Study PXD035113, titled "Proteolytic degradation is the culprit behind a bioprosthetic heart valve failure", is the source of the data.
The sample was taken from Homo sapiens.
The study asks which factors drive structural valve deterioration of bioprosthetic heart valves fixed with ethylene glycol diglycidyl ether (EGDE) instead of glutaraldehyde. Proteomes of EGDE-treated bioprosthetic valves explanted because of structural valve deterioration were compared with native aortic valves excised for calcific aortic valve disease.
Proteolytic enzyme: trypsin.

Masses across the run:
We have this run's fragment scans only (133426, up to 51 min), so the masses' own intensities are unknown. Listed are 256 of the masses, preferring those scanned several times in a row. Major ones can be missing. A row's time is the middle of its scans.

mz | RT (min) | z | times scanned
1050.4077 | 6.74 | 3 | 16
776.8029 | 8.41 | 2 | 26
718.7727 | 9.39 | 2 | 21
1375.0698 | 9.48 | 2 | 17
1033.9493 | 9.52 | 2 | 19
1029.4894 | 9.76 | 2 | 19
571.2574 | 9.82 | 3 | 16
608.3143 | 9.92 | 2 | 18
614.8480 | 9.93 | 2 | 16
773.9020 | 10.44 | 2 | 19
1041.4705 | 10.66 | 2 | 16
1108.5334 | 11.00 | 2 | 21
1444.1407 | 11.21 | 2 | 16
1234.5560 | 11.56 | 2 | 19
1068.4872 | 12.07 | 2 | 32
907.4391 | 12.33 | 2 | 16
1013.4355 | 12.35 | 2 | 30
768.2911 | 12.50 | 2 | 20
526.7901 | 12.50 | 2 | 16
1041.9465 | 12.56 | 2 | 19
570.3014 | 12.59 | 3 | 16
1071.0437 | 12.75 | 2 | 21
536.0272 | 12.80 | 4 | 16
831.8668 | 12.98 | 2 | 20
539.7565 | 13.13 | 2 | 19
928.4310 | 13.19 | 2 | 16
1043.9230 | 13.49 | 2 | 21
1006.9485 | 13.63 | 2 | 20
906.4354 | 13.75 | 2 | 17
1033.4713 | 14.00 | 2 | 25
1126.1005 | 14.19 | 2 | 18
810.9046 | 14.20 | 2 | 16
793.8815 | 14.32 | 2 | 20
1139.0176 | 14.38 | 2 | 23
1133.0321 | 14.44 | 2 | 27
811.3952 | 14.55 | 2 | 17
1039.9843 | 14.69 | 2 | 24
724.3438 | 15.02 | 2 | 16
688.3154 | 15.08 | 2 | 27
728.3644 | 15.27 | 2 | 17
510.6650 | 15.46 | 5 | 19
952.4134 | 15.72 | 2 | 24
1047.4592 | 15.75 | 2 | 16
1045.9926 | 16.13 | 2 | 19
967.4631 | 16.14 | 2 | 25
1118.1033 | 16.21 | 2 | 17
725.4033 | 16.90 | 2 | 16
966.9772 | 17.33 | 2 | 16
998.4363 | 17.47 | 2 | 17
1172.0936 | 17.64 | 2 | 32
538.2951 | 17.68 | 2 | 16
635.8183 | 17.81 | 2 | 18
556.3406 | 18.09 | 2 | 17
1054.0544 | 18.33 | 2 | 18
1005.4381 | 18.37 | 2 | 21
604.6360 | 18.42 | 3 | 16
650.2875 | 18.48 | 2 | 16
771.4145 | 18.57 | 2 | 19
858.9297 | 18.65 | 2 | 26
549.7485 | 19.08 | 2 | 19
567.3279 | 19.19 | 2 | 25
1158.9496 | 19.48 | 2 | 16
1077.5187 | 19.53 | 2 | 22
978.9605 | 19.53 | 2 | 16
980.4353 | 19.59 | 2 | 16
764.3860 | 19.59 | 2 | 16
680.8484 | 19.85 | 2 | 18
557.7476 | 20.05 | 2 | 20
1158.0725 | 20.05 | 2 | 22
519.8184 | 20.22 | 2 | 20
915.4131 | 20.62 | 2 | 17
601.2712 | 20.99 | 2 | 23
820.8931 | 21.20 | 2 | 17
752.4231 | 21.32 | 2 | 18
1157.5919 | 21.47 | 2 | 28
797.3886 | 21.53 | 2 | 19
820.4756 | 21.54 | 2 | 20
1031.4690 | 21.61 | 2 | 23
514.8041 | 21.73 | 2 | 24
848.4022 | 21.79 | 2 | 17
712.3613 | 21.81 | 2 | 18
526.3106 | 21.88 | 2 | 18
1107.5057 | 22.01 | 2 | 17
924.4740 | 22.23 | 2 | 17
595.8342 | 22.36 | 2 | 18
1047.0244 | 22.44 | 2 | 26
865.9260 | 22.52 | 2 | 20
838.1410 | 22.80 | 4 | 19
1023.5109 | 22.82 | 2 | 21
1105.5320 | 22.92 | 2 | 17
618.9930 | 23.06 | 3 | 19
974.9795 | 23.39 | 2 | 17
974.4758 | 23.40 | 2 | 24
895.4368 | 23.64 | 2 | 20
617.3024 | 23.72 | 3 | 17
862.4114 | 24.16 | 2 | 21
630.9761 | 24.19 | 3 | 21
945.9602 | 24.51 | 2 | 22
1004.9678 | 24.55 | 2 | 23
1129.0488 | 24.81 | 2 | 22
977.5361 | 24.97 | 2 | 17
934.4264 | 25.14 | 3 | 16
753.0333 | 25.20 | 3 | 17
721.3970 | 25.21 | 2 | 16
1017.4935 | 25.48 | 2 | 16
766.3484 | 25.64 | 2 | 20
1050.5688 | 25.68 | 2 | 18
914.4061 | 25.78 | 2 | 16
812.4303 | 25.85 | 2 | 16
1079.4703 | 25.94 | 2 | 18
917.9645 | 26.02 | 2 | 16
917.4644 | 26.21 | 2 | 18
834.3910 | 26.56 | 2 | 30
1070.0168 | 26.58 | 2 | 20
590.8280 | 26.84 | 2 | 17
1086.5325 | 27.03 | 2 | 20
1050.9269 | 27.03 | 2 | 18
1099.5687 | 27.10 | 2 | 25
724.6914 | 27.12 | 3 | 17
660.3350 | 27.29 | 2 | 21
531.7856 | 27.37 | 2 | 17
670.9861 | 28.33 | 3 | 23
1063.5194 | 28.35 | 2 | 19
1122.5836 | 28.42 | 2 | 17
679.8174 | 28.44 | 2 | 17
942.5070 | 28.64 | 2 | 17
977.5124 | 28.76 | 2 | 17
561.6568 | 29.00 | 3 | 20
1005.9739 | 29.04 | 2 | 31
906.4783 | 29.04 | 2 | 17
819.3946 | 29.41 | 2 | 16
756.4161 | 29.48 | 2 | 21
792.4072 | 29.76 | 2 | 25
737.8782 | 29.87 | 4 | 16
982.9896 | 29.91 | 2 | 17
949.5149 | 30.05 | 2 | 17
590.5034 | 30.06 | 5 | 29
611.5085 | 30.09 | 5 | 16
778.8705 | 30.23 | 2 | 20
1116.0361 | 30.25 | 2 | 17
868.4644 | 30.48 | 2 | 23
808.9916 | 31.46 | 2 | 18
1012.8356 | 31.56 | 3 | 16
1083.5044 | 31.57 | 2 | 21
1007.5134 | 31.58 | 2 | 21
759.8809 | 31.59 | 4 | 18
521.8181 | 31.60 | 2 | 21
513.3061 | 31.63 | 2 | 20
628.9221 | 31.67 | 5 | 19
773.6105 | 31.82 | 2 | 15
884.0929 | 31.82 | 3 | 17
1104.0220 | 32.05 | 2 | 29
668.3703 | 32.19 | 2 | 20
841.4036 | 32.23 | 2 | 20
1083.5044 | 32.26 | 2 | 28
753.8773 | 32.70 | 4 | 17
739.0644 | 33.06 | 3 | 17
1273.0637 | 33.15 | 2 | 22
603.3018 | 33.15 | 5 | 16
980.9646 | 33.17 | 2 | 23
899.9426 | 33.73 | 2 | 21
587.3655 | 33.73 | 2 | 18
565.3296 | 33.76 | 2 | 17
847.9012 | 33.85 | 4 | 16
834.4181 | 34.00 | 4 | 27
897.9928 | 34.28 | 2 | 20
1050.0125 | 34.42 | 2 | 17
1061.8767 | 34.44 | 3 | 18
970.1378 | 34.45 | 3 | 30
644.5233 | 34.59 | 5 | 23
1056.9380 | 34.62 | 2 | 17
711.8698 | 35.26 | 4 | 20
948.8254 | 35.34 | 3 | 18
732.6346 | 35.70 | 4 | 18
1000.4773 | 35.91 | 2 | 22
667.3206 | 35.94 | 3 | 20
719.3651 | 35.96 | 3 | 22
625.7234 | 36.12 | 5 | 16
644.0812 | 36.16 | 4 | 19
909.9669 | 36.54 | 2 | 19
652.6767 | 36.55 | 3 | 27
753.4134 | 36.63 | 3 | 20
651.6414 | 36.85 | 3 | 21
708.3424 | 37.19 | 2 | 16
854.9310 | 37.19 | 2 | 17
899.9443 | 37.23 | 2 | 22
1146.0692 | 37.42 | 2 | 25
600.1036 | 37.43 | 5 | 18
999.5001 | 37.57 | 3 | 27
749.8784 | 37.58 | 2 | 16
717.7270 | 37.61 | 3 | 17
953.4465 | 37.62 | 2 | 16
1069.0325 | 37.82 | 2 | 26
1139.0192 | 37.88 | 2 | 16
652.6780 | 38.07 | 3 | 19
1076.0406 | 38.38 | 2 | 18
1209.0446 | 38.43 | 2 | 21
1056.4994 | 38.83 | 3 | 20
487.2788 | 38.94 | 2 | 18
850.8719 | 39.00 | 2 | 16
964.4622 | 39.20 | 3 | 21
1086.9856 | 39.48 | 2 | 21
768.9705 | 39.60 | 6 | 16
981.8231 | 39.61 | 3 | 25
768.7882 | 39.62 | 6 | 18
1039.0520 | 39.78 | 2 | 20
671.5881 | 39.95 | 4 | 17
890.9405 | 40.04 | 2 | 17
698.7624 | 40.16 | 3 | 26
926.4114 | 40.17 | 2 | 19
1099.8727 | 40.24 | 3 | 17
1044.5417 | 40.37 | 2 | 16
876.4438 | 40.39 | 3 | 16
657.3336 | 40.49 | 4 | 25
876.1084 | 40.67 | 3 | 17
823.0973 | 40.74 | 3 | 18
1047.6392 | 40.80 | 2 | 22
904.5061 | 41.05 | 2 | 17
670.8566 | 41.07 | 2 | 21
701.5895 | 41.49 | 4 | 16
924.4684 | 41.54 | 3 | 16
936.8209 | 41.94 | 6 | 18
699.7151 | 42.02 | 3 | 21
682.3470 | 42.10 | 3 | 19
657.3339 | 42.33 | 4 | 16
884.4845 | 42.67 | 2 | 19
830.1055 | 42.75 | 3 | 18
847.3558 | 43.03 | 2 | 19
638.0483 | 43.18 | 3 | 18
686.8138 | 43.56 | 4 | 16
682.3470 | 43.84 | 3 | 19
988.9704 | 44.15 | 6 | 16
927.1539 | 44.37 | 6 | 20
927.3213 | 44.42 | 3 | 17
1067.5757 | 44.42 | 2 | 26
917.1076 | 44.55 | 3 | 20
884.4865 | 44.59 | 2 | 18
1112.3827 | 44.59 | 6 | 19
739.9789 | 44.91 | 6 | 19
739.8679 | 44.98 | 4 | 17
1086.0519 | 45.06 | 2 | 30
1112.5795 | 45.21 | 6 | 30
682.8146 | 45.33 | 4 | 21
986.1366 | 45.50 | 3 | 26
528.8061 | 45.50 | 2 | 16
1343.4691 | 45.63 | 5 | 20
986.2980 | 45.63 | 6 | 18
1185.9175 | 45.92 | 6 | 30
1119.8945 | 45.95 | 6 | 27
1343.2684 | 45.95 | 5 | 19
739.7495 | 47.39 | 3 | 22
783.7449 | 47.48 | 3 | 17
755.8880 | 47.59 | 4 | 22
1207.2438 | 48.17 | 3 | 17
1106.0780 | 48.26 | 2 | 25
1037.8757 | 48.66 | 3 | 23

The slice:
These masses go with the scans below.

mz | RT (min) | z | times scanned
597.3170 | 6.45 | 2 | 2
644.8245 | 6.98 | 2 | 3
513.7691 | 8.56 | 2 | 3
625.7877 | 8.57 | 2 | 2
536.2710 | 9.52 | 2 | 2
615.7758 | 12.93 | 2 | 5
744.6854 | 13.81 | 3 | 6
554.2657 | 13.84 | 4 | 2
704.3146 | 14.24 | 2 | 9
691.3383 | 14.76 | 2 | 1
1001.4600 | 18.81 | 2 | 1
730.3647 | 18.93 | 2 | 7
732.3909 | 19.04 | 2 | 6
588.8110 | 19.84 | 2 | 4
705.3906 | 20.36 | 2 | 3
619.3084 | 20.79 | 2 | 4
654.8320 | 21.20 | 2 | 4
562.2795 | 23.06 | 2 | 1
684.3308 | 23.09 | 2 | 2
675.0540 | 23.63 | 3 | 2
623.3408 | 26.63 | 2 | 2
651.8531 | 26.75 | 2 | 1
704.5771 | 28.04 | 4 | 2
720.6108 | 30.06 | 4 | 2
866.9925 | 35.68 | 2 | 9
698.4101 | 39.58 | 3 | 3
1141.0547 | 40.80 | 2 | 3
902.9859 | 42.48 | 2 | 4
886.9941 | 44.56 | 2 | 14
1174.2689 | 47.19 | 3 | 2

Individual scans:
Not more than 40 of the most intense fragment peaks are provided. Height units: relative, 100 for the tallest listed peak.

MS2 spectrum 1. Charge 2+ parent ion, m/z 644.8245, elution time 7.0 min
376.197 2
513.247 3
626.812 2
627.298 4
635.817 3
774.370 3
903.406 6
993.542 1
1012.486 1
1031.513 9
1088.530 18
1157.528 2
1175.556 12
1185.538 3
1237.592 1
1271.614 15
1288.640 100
Likeliest peptide: LSGKEFNHNSR (firm)
Identified fragments:
y3 376.197
y4 513.247
y5 627.298
y6 774.370
y7 903.406
y8 1031.513
y9 1088.530
y10 1175.556
y10-H2O 1157.528
precursor-H2O^2 635.817
precursor 1288.640

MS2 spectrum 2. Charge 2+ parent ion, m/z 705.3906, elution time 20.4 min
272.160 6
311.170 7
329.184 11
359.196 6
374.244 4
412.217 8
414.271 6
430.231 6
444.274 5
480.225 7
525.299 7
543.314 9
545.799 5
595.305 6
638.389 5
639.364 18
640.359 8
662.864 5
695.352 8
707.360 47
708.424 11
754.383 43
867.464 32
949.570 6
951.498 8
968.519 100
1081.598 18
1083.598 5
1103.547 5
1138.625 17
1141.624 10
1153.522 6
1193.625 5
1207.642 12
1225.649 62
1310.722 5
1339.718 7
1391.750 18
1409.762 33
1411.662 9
Likeliest peptide: AISGLTIDGHAVGAK (firm)
Identified fragments:
y4 374.244
y7 639.364
y8 754.383
y9 867.464
y10 968.519
y11 1081.598
y12 1138.625
y13 1225.649
b3 272.160
b4 329.184
b6 543.314
y10-NH3 951.498
y13-H2O 1207.642
b4-H2O 311.170
b6-H2O 525.299
b7-H2O 638.389

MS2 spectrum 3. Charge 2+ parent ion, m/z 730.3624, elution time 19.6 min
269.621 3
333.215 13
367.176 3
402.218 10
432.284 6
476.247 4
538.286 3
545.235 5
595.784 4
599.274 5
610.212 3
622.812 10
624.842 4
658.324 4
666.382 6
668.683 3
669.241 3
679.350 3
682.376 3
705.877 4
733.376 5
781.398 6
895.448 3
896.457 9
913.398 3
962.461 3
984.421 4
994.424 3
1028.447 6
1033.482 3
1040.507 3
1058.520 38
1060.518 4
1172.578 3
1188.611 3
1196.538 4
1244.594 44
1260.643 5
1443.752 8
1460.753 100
Likeliest peptide: SKWYNDYAVSVK (firm)
Identified fragments:
y3 333.215
y4 432.284
y6 666.382
y7 781.398
y8 895.448
y9 1058.520
y10 1244.594
y10^2 622.812
b3 402.218
b8 1028.447
y9-H2O 1040.507
b10-H2O 1196.538
b10-NH3^2 599.274

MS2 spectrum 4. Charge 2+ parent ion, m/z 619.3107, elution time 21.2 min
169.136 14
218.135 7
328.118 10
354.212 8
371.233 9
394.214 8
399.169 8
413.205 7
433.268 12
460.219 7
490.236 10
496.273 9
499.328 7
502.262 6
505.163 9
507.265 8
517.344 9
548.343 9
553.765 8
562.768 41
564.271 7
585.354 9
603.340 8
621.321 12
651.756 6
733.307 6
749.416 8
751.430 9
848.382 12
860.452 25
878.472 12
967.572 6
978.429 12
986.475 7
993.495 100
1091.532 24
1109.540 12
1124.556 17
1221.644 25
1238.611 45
Likeliest peptide: LMDETMKELK (firm)
Identified fragments:
y4 517.344
y6 749.416
y7 878.472
y8 993.495
y9^2 562.768
b8 978.429
b9 1091.532
y3-H2O 371.233
y4-H2O 499.328
y7-H2O 860.452
y9-H2O^2 553.765
internal ETMK 490.236

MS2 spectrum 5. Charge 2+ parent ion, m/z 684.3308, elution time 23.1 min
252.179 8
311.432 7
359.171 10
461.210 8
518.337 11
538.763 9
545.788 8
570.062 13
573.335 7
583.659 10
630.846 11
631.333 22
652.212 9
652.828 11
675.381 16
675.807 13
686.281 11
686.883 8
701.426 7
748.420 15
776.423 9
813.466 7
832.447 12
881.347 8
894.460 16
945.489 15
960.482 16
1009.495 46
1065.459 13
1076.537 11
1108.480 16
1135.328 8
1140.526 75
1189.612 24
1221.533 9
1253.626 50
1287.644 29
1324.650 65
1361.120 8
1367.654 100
Likeliest peptide: (+43.01)-ALMDETM(+15.99)KELK (fair)
Identified fragments:
y7 894.460
y8 1009.495
y9 1140.526
y10 1253.626
b3 359.171
b9 1108.480
b10 1221.533
y8-CH4SO 945.489
y10-CH4SO 1189.612
b6-H2O 686.281
precursor-NH3^2 675.807
precursor 1367.654

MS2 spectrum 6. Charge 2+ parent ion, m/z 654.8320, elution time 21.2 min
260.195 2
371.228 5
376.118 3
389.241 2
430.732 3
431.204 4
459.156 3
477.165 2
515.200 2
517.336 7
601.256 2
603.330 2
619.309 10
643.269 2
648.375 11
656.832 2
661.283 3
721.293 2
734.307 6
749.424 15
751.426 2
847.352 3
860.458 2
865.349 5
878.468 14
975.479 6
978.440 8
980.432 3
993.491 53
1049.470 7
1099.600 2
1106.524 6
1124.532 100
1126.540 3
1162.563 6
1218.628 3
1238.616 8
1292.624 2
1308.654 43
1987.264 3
Compared with scan 4, this peptide measures about 71.04 Da heavier. Recurring here: scan 4's y4, y6, y7 and y8. Shifted by that mass: scan 4's b8 to 1049.470 (b9 here), b9 to 1162.563 (b10 here).
Likeliest peptide: ALMDETMKELK (firm)
Identified fragments:
y2 260.195
y3 389.241
y4 517.336
y5 648.375
y6 749.424
y7 878.468
y8 993.491
y9 1124.532
y10^2 619.309
b4 431.204
b6 661.283
b9 1049.470
b10 1162.563
y3-H2O 371.228
y7-H2O 860.458
y7-H2O^2 430.732
y8-H2O 975.479
y9-H2O 1106.524
b6-H2O 643.269
precursor 1308.654
internal MDE 376.118
internal MDET 477.165

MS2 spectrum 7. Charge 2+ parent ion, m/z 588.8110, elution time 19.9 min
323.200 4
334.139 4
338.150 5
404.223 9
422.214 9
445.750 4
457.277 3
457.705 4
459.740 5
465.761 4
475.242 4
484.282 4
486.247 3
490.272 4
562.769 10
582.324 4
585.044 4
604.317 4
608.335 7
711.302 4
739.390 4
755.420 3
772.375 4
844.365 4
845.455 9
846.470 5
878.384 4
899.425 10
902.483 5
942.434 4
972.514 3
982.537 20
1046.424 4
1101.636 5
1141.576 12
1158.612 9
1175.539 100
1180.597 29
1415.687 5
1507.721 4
Likeliest peptide: GHNLFGIYQK (fair)
Identified fragments:
y5 608.335
y6 755.420
y8 982.537
b4 422.214
b7 739.390

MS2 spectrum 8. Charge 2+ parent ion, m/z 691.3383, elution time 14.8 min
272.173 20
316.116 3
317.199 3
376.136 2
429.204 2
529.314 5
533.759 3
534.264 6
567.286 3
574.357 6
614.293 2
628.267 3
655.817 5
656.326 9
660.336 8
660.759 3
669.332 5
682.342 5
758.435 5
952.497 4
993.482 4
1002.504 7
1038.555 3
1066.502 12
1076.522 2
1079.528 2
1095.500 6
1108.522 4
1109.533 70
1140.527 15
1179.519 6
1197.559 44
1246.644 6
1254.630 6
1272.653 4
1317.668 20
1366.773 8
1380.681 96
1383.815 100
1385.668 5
Likeliest peptide: ALMDETM(+15.99)K(+57.02)ELK (speculative); ALMDETM(+15.99)KE(+57.02)LK (speculative)
The site of the modification is ambiguous.
Identified fragments (best match):
y4 574.357
y8 1066.502
y8^2 533.759
y9 1197.559
y10^2 655.817
y9-H2O 1179.519
y10-CH4SO 1246.644
precursor-H2O^2 682.342

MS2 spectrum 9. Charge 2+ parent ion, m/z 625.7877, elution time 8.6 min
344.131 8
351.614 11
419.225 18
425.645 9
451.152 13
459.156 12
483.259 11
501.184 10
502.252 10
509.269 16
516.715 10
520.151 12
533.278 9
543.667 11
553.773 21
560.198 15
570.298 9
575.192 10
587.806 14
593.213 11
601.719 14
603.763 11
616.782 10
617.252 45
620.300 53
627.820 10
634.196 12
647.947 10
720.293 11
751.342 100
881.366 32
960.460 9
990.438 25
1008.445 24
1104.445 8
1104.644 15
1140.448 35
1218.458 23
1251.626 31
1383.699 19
Likeliest peptide: ELQEMSNQGSK (firm)
Identified fragments:
y4 419.225
y6 620.300
y7 751.342
y9 1008.445
y9-H2O 990.438
precursor-H2O^2 616.782

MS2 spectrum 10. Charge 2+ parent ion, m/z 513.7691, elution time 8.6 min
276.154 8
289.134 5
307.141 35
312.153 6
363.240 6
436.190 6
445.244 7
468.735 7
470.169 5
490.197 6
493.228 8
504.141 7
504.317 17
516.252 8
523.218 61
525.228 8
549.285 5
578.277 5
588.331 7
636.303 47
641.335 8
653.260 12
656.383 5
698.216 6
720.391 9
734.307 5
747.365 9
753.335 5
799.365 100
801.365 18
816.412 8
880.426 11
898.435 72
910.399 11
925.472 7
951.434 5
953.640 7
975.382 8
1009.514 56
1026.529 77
Likeliest peptide: KVYLSEC(+57.02)K (firm)
Identified fragments:
y2 307.141
y3 436.190
y4 523.218
y5 636.303
y6 799.365
y7 898.435
b4 504.317
b6 720.391
b7 880.426
y2-H2O 289.134
a3 363.240
precursor 1026.529
internal LSEC(+57.02) 490.197
internal YLSE 493.228

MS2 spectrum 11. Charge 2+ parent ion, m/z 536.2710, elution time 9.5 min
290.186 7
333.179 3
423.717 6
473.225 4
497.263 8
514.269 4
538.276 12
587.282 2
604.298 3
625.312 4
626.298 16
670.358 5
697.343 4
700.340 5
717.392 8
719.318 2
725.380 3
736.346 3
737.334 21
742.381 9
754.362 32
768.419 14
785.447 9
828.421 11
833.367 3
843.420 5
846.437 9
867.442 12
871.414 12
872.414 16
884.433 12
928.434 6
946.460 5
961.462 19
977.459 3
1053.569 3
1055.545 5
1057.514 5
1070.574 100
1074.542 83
Likeliest peptide: (+57.02)-FLQEQGHR (good)
Identified fragments:
y4 497.263
y5 626.298
y6 754.362
y7 867.442
y6-H2O 736.346
y6-NH3 737.334
a2 290.186

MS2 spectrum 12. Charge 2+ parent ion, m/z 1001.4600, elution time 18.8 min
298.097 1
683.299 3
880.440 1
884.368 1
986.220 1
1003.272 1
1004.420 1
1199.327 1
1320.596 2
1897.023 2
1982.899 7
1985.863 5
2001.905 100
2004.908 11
Likeliest peptide: C(+57.02)HSANLNGVYYSGPYTAK (tentative)
Identified fragments:
b2 298.097
b6 683.299
b16-NH3^2 884.368
precursor 2001.905

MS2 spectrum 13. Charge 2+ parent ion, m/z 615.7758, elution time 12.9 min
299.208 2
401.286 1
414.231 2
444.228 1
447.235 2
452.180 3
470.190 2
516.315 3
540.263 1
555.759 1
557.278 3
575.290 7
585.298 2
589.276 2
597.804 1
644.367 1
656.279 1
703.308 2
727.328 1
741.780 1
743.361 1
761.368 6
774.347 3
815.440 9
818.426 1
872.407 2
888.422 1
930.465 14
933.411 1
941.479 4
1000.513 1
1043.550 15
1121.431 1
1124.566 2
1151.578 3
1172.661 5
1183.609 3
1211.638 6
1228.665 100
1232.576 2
Likeliest peptide: (-17.03)-QQTEWQSGQR (good)
Identified fragments:
y4 447.235
y5 575.290
y6 761.368
b4 470.190
b5 656.279
y5-H2O 557.278
y6-H2O 743.361
y7-H2O 872.407
b4-H2O 452.180
Further peaks fit a co-eluting peptide: GKLDGNQDLIR [z=2] - b3 299.208, y3 401.286, y4 516.315, b6 585.298, y7 815.440, y8 930.465, b9 941.479, y9 1043.550

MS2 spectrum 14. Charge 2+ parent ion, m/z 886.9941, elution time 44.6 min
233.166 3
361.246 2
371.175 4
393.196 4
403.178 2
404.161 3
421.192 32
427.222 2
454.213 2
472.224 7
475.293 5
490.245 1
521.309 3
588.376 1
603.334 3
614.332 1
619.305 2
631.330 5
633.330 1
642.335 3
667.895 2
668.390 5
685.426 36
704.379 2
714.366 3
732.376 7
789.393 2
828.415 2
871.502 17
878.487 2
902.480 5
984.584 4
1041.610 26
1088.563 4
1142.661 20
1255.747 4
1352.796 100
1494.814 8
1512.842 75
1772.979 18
Likeliest peptide: FIC(+57.02)PLTGLWPINTLK (firm)
Identified fragments:
y3 361.246
y4 475.293
y5 588.376
y6 685.426
y7 871.502
y8 984.584
y9 1041.610
y9^2 521.309
y10 1142.661
y11 1255.747
y12 1352.796
y13 1512.842
b3 421.192
b5 631.330
b6 732.376
b7 789.393
b8 902.480
b9 1088.563
y12-H2O^2 667.895
y13-H2O 1494.814
b3-H2O 403.178
b6-H2O 714.366
a2 233.166
a3 393.196
a5 603.334
a6 704.379
precursor-NH3^2 878.487
precursor 1772.979
internal IC(+57.02)P 371.175
internal C(+57.02)PLT 472.224

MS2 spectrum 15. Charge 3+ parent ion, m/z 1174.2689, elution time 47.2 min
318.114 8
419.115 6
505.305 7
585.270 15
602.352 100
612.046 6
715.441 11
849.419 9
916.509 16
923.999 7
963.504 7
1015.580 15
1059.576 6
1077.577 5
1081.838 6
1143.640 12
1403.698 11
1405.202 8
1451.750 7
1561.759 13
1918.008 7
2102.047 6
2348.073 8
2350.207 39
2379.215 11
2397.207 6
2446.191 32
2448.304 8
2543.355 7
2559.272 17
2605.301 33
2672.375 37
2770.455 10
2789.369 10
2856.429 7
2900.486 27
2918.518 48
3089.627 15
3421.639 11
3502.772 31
Likeliest peptide: DMALTAFVLISLQEAKDIC(+57.02)EEQVNSLPGSITK (good)
Identified fragments:
y5 505.305
y6 602.352
y7 715.441
y9 916.509
y10 1015.580
y11 1143.640
y14 1561.759
y22 2446.191
y23 2559.272
y24 2672.375
y26 2918.518
b3 318.114
b8 849.419
b17^2 923.999
b23 2605.301
b25^2 1403.698
y26-H2O 2900.486
b6-H2O 585.270
b19-H2O 2102.047
b25-NH3 2789.369

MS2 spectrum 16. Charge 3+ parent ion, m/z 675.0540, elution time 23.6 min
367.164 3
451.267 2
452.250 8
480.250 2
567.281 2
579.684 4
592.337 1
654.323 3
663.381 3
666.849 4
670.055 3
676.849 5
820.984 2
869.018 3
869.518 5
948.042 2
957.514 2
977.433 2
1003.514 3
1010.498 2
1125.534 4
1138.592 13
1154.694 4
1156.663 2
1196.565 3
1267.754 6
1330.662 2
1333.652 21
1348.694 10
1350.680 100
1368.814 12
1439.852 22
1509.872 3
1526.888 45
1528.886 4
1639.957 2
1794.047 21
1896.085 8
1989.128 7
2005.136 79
Likeliest peptide: QTGPISATLVMTRPIKGPR (firm)
Identified fragments:
y10 1154.694
y11 1267.754
y12 1368.814
y13 1439.852
y14 1526.888
y15 1639.957
y16^2 869.018
y17 1794.047
y18^2 948.042
y14-NH3 1509.872
b4-NH3 367.164
b5-NH3 480.250
b6-NH3 567.281
y16^2 13C 869.518

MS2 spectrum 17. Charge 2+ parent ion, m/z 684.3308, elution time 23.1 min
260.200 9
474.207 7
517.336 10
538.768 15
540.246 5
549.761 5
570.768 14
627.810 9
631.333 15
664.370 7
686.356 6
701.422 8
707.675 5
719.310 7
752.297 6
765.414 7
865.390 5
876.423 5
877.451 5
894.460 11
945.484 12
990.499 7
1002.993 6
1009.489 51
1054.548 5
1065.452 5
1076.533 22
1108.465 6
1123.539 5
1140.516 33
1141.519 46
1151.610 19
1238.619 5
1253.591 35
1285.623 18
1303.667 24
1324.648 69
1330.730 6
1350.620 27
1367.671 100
Compared with scan 6, the neutral mass is about 59.00 Da heavier. Recurring here: that scan's y2 and y4. Shifted by that mass: that scan's b9 to 1108.465.
Likeliest peptide: (+43.01)-ALMDETM(+15.99)KELK (good)
Identified fragments:
y2 260.200
y4 517.336
y5 664.370
y6 765.414
y7 894.460
y8 1009.489
y9 1140.516
y9^2 570.768
y10 1253.591
b4 474.207
b9 1108.465
y6-CH4SO 701.422
y8-CH4SO 945.484
y9-CH4SO 1076.533
y9-CH4SO^2 538.768
y9 13C 1141.519

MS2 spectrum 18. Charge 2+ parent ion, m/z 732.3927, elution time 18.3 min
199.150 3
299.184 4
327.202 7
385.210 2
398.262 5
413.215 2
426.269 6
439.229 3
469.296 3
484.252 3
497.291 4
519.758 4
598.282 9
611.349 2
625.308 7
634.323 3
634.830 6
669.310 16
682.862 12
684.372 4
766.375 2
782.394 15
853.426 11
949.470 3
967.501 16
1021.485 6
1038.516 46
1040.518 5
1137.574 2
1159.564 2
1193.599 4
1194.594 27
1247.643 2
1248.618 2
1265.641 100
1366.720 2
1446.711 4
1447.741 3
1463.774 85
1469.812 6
Likeliest peptide: unidentified

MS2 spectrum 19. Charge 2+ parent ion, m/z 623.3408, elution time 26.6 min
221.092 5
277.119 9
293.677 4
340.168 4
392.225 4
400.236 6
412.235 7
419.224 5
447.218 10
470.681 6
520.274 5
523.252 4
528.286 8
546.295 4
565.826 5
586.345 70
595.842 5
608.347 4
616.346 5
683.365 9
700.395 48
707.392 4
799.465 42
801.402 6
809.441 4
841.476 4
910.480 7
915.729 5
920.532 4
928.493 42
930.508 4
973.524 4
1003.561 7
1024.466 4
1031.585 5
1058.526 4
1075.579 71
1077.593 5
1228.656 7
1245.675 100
Likeliest peptide: GLFEVNPWKR (firm)
Identified fragments:
y4 586.345
y5 700.395
y6 799.465
y6^2 400.236
y7 928.493
y8 1075.579
b4 447.218
b5 546.295
y5-NH3 683.365
y7-H2O 910.480
b5-H2O 528.286
precursor 1245.675
internal FE 277.119
internal PWK 412.235

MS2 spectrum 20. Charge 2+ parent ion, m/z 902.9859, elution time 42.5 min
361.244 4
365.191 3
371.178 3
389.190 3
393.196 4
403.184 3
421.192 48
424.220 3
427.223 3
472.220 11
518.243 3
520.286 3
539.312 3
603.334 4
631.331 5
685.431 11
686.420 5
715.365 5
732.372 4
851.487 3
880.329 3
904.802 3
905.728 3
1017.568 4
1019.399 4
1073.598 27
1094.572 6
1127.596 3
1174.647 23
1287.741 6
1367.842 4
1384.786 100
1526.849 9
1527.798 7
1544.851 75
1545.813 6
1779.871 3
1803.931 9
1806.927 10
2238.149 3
Likeliest peptide: FIC(+57.02)PLTGLW(+31.99)PINTLK (tentative)
Identified fragments:
y3 361.244
y6 685.431
y9 1073.598
y10 1174.647
y11 1287.741
y12 1384.786
b3 421.192
b4 518.243
b5 631.331
b6 732.372
y13-NH3 1527.798
b3-H2O 403.184
a3 393.196
a5 603.334
internal IC(+57.02)P 371.178
internal C(+57.02)PLT 472.220

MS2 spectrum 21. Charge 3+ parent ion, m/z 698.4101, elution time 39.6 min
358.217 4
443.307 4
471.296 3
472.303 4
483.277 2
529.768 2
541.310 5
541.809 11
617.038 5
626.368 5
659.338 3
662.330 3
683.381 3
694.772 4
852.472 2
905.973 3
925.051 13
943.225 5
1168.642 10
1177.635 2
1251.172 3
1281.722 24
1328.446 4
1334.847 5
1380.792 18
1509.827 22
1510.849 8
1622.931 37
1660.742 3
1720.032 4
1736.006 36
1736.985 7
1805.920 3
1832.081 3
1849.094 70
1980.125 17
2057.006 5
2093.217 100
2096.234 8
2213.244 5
Likeliest peptide: LMLLLEVISGERLPKPER (firm)
Identified fragments:
y5 626.368
y9^2 541.310
y10 1168.642
y11 1281.722
y12 1380.792
y13 1509.827
y14 1622.931
y15 1736.006
y16 1849.094
y16^2 925.051
y16^3 617.038
y17 1980.125
b3 358.217
b4 471.296
y16-NH3 1832.081
a4 443.307
precursor 2093.217

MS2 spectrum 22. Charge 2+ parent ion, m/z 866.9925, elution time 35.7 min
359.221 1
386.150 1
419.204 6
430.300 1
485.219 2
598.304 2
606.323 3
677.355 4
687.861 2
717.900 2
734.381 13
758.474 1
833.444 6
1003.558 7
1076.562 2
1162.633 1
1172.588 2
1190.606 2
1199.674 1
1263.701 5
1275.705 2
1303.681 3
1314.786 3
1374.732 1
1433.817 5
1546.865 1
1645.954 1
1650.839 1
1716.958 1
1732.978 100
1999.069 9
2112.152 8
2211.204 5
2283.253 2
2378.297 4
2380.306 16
Likeliest peptide: RFDPQFALTNIAVLK (good)
Identified fragments:
y4 430.300
y7 758.474
y12 1314.786
b3 419.204
b9 1076.562
b10 1190.606
b11 1303.681
b12 1374.732
b12^2 687.861
b10-H2O 1172.588
precursor 1732.978

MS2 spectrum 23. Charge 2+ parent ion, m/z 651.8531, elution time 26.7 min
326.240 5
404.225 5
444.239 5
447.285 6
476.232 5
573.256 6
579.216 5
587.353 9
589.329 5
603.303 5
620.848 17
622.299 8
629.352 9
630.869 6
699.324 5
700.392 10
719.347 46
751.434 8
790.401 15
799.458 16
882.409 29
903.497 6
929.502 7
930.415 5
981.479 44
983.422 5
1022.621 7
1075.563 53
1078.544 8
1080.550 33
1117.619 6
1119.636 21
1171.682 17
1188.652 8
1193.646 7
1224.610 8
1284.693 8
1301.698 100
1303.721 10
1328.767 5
Likeliest peptide: (+57.02)-GLFEVNPWKR (speculative)
Identified fragments:
y5 700.392
y6 799.458
y8 1075.563
y9 1188.652
b5 603.303

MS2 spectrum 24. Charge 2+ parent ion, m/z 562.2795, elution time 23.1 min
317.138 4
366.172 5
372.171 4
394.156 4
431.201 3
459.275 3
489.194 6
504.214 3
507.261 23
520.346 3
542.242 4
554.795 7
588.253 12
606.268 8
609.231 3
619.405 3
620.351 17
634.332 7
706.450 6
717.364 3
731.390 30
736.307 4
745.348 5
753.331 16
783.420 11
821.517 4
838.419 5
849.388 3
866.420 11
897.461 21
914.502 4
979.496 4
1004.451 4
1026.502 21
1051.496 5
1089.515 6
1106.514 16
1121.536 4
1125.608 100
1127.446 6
Likeliest peptide: no reliable match

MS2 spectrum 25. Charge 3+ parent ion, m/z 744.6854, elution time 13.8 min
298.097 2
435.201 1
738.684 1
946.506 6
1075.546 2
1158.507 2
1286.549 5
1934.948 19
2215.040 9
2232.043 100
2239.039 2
Likeliest peptide: C(+57.02)HPGYKPTTDEPTTVIC(+57.02)QK (tentative)
Identified fragments:
y3 435.201
y8 946.506
y9 1075.546
y17 1934.948
b2 298.097
b11 1286.549
precursor-H2O^3 738.684
precursor 2232.043

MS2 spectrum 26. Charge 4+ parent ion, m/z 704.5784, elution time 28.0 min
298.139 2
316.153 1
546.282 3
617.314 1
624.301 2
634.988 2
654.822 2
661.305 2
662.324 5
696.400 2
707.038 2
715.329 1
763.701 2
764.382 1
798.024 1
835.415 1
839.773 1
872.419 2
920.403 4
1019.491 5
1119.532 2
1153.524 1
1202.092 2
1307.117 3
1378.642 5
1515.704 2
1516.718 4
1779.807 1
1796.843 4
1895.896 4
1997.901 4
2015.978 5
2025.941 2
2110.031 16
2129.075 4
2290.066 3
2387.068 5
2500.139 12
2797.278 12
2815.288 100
Likeliest peptide: DSLLENDRQQTHMLDVMQDHFSR (firm)
Identified fragments:
y4 546.282
y5 661.305
y7 920.403
y8 1019.491
y10^2 624.301
y11 1378.642
y12 1515.704
y17^3 715.329
y19 2387.068
y20 2500.139
y21^2 1307.117
b3 316.153
b15 1796.843
b16 1895.896
b3-H2O 298.139
b15-NH3 1779.807
precursor 2815.288

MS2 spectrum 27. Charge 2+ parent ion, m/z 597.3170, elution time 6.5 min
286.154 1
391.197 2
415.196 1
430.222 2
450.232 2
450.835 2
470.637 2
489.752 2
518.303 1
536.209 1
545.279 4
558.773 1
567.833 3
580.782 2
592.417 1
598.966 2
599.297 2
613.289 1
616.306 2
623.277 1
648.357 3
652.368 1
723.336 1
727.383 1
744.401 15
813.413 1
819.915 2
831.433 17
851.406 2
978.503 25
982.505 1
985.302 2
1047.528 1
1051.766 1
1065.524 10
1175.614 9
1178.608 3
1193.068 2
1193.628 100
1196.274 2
Likeliest peptide: SKFSPENTRK (firm)
Identified fragments:
y4 518.303
y6 744.401
y7 831.433
y8 978.503
y8^2 489.752
b4 450.232
b9 1047.528
y6-NH3 727.383
y7-H2O 813.413
y9-NH3^2 545.279
precursor 1193.628

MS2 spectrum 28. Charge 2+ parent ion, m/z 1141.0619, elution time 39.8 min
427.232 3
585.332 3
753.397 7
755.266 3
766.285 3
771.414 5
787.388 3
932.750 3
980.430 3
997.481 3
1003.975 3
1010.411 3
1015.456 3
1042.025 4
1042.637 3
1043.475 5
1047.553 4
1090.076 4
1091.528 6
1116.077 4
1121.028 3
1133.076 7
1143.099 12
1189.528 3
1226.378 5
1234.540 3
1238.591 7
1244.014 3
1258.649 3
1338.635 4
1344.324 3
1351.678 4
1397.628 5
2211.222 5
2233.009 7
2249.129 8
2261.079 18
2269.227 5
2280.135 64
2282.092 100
Likeliest peptide: GLEWVSVIYSGGSTYYADSVK (tentative)
Identified fragments:
y12 1234.540
y13 1397.628
b7 771.414
b9 1047.553
y9-H2O 1015.456
b7-H2O 753.397

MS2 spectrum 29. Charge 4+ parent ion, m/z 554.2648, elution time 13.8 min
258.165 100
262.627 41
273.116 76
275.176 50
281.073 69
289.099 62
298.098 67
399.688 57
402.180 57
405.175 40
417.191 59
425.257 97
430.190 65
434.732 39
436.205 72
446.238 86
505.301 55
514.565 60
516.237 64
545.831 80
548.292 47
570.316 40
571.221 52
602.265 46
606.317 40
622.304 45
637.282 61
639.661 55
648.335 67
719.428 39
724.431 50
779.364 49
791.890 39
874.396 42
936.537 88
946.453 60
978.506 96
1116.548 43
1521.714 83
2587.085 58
Likeliest peptide: no confident match

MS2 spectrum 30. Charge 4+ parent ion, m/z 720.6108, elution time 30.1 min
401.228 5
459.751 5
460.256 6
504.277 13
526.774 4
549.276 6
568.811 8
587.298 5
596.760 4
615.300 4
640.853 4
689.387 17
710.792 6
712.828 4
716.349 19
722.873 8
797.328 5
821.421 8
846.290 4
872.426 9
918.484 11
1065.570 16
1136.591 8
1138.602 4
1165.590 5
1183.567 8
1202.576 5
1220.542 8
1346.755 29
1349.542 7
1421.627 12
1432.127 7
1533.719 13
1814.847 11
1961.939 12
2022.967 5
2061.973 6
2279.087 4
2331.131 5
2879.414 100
Likeliest peptide: KGDTFSC(+57.02)MVGHEALPLAFTQK(+57.02)TIDR (tentative)
Identified fragments:
y4 504.277
y5 689.387
y7 918.484
y7^2 459.751
y8 1065.570
y9 1136.591
y9^2 568.811
y11 1346.755
y20 2331.131
b5 549.276
b11 1220.542
b12 1349.542
b13^2 710.792
b16^2 872.426
b17 1814.847
b18 1961.939
precursor-NH3^4 716.349
precursor 2879.414

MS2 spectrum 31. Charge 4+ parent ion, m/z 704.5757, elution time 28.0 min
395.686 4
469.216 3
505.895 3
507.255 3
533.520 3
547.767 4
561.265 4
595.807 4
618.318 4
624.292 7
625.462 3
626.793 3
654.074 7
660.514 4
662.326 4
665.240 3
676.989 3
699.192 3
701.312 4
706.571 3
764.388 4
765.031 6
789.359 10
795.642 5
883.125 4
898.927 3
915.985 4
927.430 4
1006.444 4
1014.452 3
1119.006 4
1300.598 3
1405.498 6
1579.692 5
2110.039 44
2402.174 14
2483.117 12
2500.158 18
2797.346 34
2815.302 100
Likeliest peptide: DSLLENDRQQTHMLDVMQDHFSR (speculative)
Identified fragments:
y6 789.359
y10^2 624.292
y12^3 505.895
y16^3 676.989
y20 2500.158
b11 1300.598
b14^3 561.265
b15^2 898.927
y16-NH3^2 1006.444
y20-NH3 2483.117

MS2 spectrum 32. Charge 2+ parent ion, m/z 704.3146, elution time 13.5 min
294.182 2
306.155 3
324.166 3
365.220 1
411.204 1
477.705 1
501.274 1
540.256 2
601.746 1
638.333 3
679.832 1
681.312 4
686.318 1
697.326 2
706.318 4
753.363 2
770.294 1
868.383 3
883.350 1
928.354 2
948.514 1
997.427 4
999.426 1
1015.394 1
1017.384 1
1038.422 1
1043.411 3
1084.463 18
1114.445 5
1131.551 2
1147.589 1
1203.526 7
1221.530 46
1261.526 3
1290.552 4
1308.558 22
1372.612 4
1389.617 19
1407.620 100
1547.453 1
Likeliest peptide: VSHSEDDC(+57.02)LAFK (firm)
Identified fragments:
y2 294.182
y3 365.220
y5 638.333
y6 753.363
y7 868.383
y8 997.427
y9 1084.463
y10 1221.530
y11 1308.558
b3 324.166
b4 411.204
b7 770.294
b9 1043.411
b10 1114.445
b11 1261.526
y10-H2O 1203.526
y11-H2O 1290.552
b3-H2O 306.155
precursor 1407.620

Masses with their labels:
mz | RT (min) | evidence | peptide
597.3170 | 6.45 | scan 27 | SKFSPENTRK
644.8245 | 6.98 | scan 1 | LSGKEFNHNSR
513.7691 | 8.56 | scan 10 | KVYLSEC(+57.02)K
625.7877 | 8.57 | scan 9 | ELQEMSNQGSK
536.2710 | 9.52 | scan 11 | (+57.02)-FLQEQGHR
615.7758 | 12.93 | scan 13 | (-17.03)-QQTEWQSGQR
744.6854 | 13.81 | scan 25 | C(+57.02)HPGYKPTTDEPTTVIC(+57.02)QK (uncertain)
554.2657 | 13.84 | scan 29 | not assigned
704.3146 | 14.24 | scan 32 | VSHSEDDC(+57.02)LAFK
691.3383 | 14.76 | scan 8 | ALMDETM(+15.99)K(+57.02)ELK (only a guess)
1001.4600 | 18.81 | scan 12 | C(+57.02)HSANLNGVYYSGPYTAK (uncertain)
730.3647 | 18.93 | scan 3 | SKWYNDYAVSVK
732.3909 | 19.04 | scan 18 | not assigned
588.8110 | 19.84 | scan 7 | GHNLFGIYQK (uncertain)
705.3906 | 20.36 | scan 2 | AISGLTIDGHAVGAK
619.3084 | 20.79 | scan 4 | LMDETMKELK
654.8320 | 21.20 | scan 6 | ALMDETMKELK
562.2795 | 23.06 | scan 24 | not assigned
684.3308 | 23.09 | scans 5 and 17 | (+43.01)-ALMDETM(+15.99)KELK
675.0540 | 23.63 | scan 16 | QTGPISATLVMTRPIKGPR
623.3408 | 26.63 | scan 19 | GLFEVNPWKR
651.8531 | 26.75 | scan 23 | (+57.02)-GLFEVNPWKR (only a guess)
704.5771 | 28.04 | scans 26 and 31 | DSLLENDRQQTHMLDVMQDHFSR
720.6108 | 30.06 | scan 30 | KGDTFSC(+57.02)MVGHEALPLAFTQK(+57.02)TIDR (only a guess)
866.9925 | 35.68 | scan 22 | RFDPQFALTNIAVLK
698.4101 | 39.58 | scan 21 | LMLLLEVISGERLPKPER
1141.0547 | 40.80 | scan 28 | GLEWVSVIYSGGSTYYADSVK (uncertain)
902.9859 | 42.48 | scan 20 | FIC(+57.02)PLTGLW(+31.99)PINTLK (only a guess)
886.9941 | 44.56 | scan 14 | FIC(+57.02)PLTGLWPINTLK
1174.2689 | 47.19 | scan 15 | DMALTAFVLISLQEAKDIC(+57.02)EEQVNSLPGSITK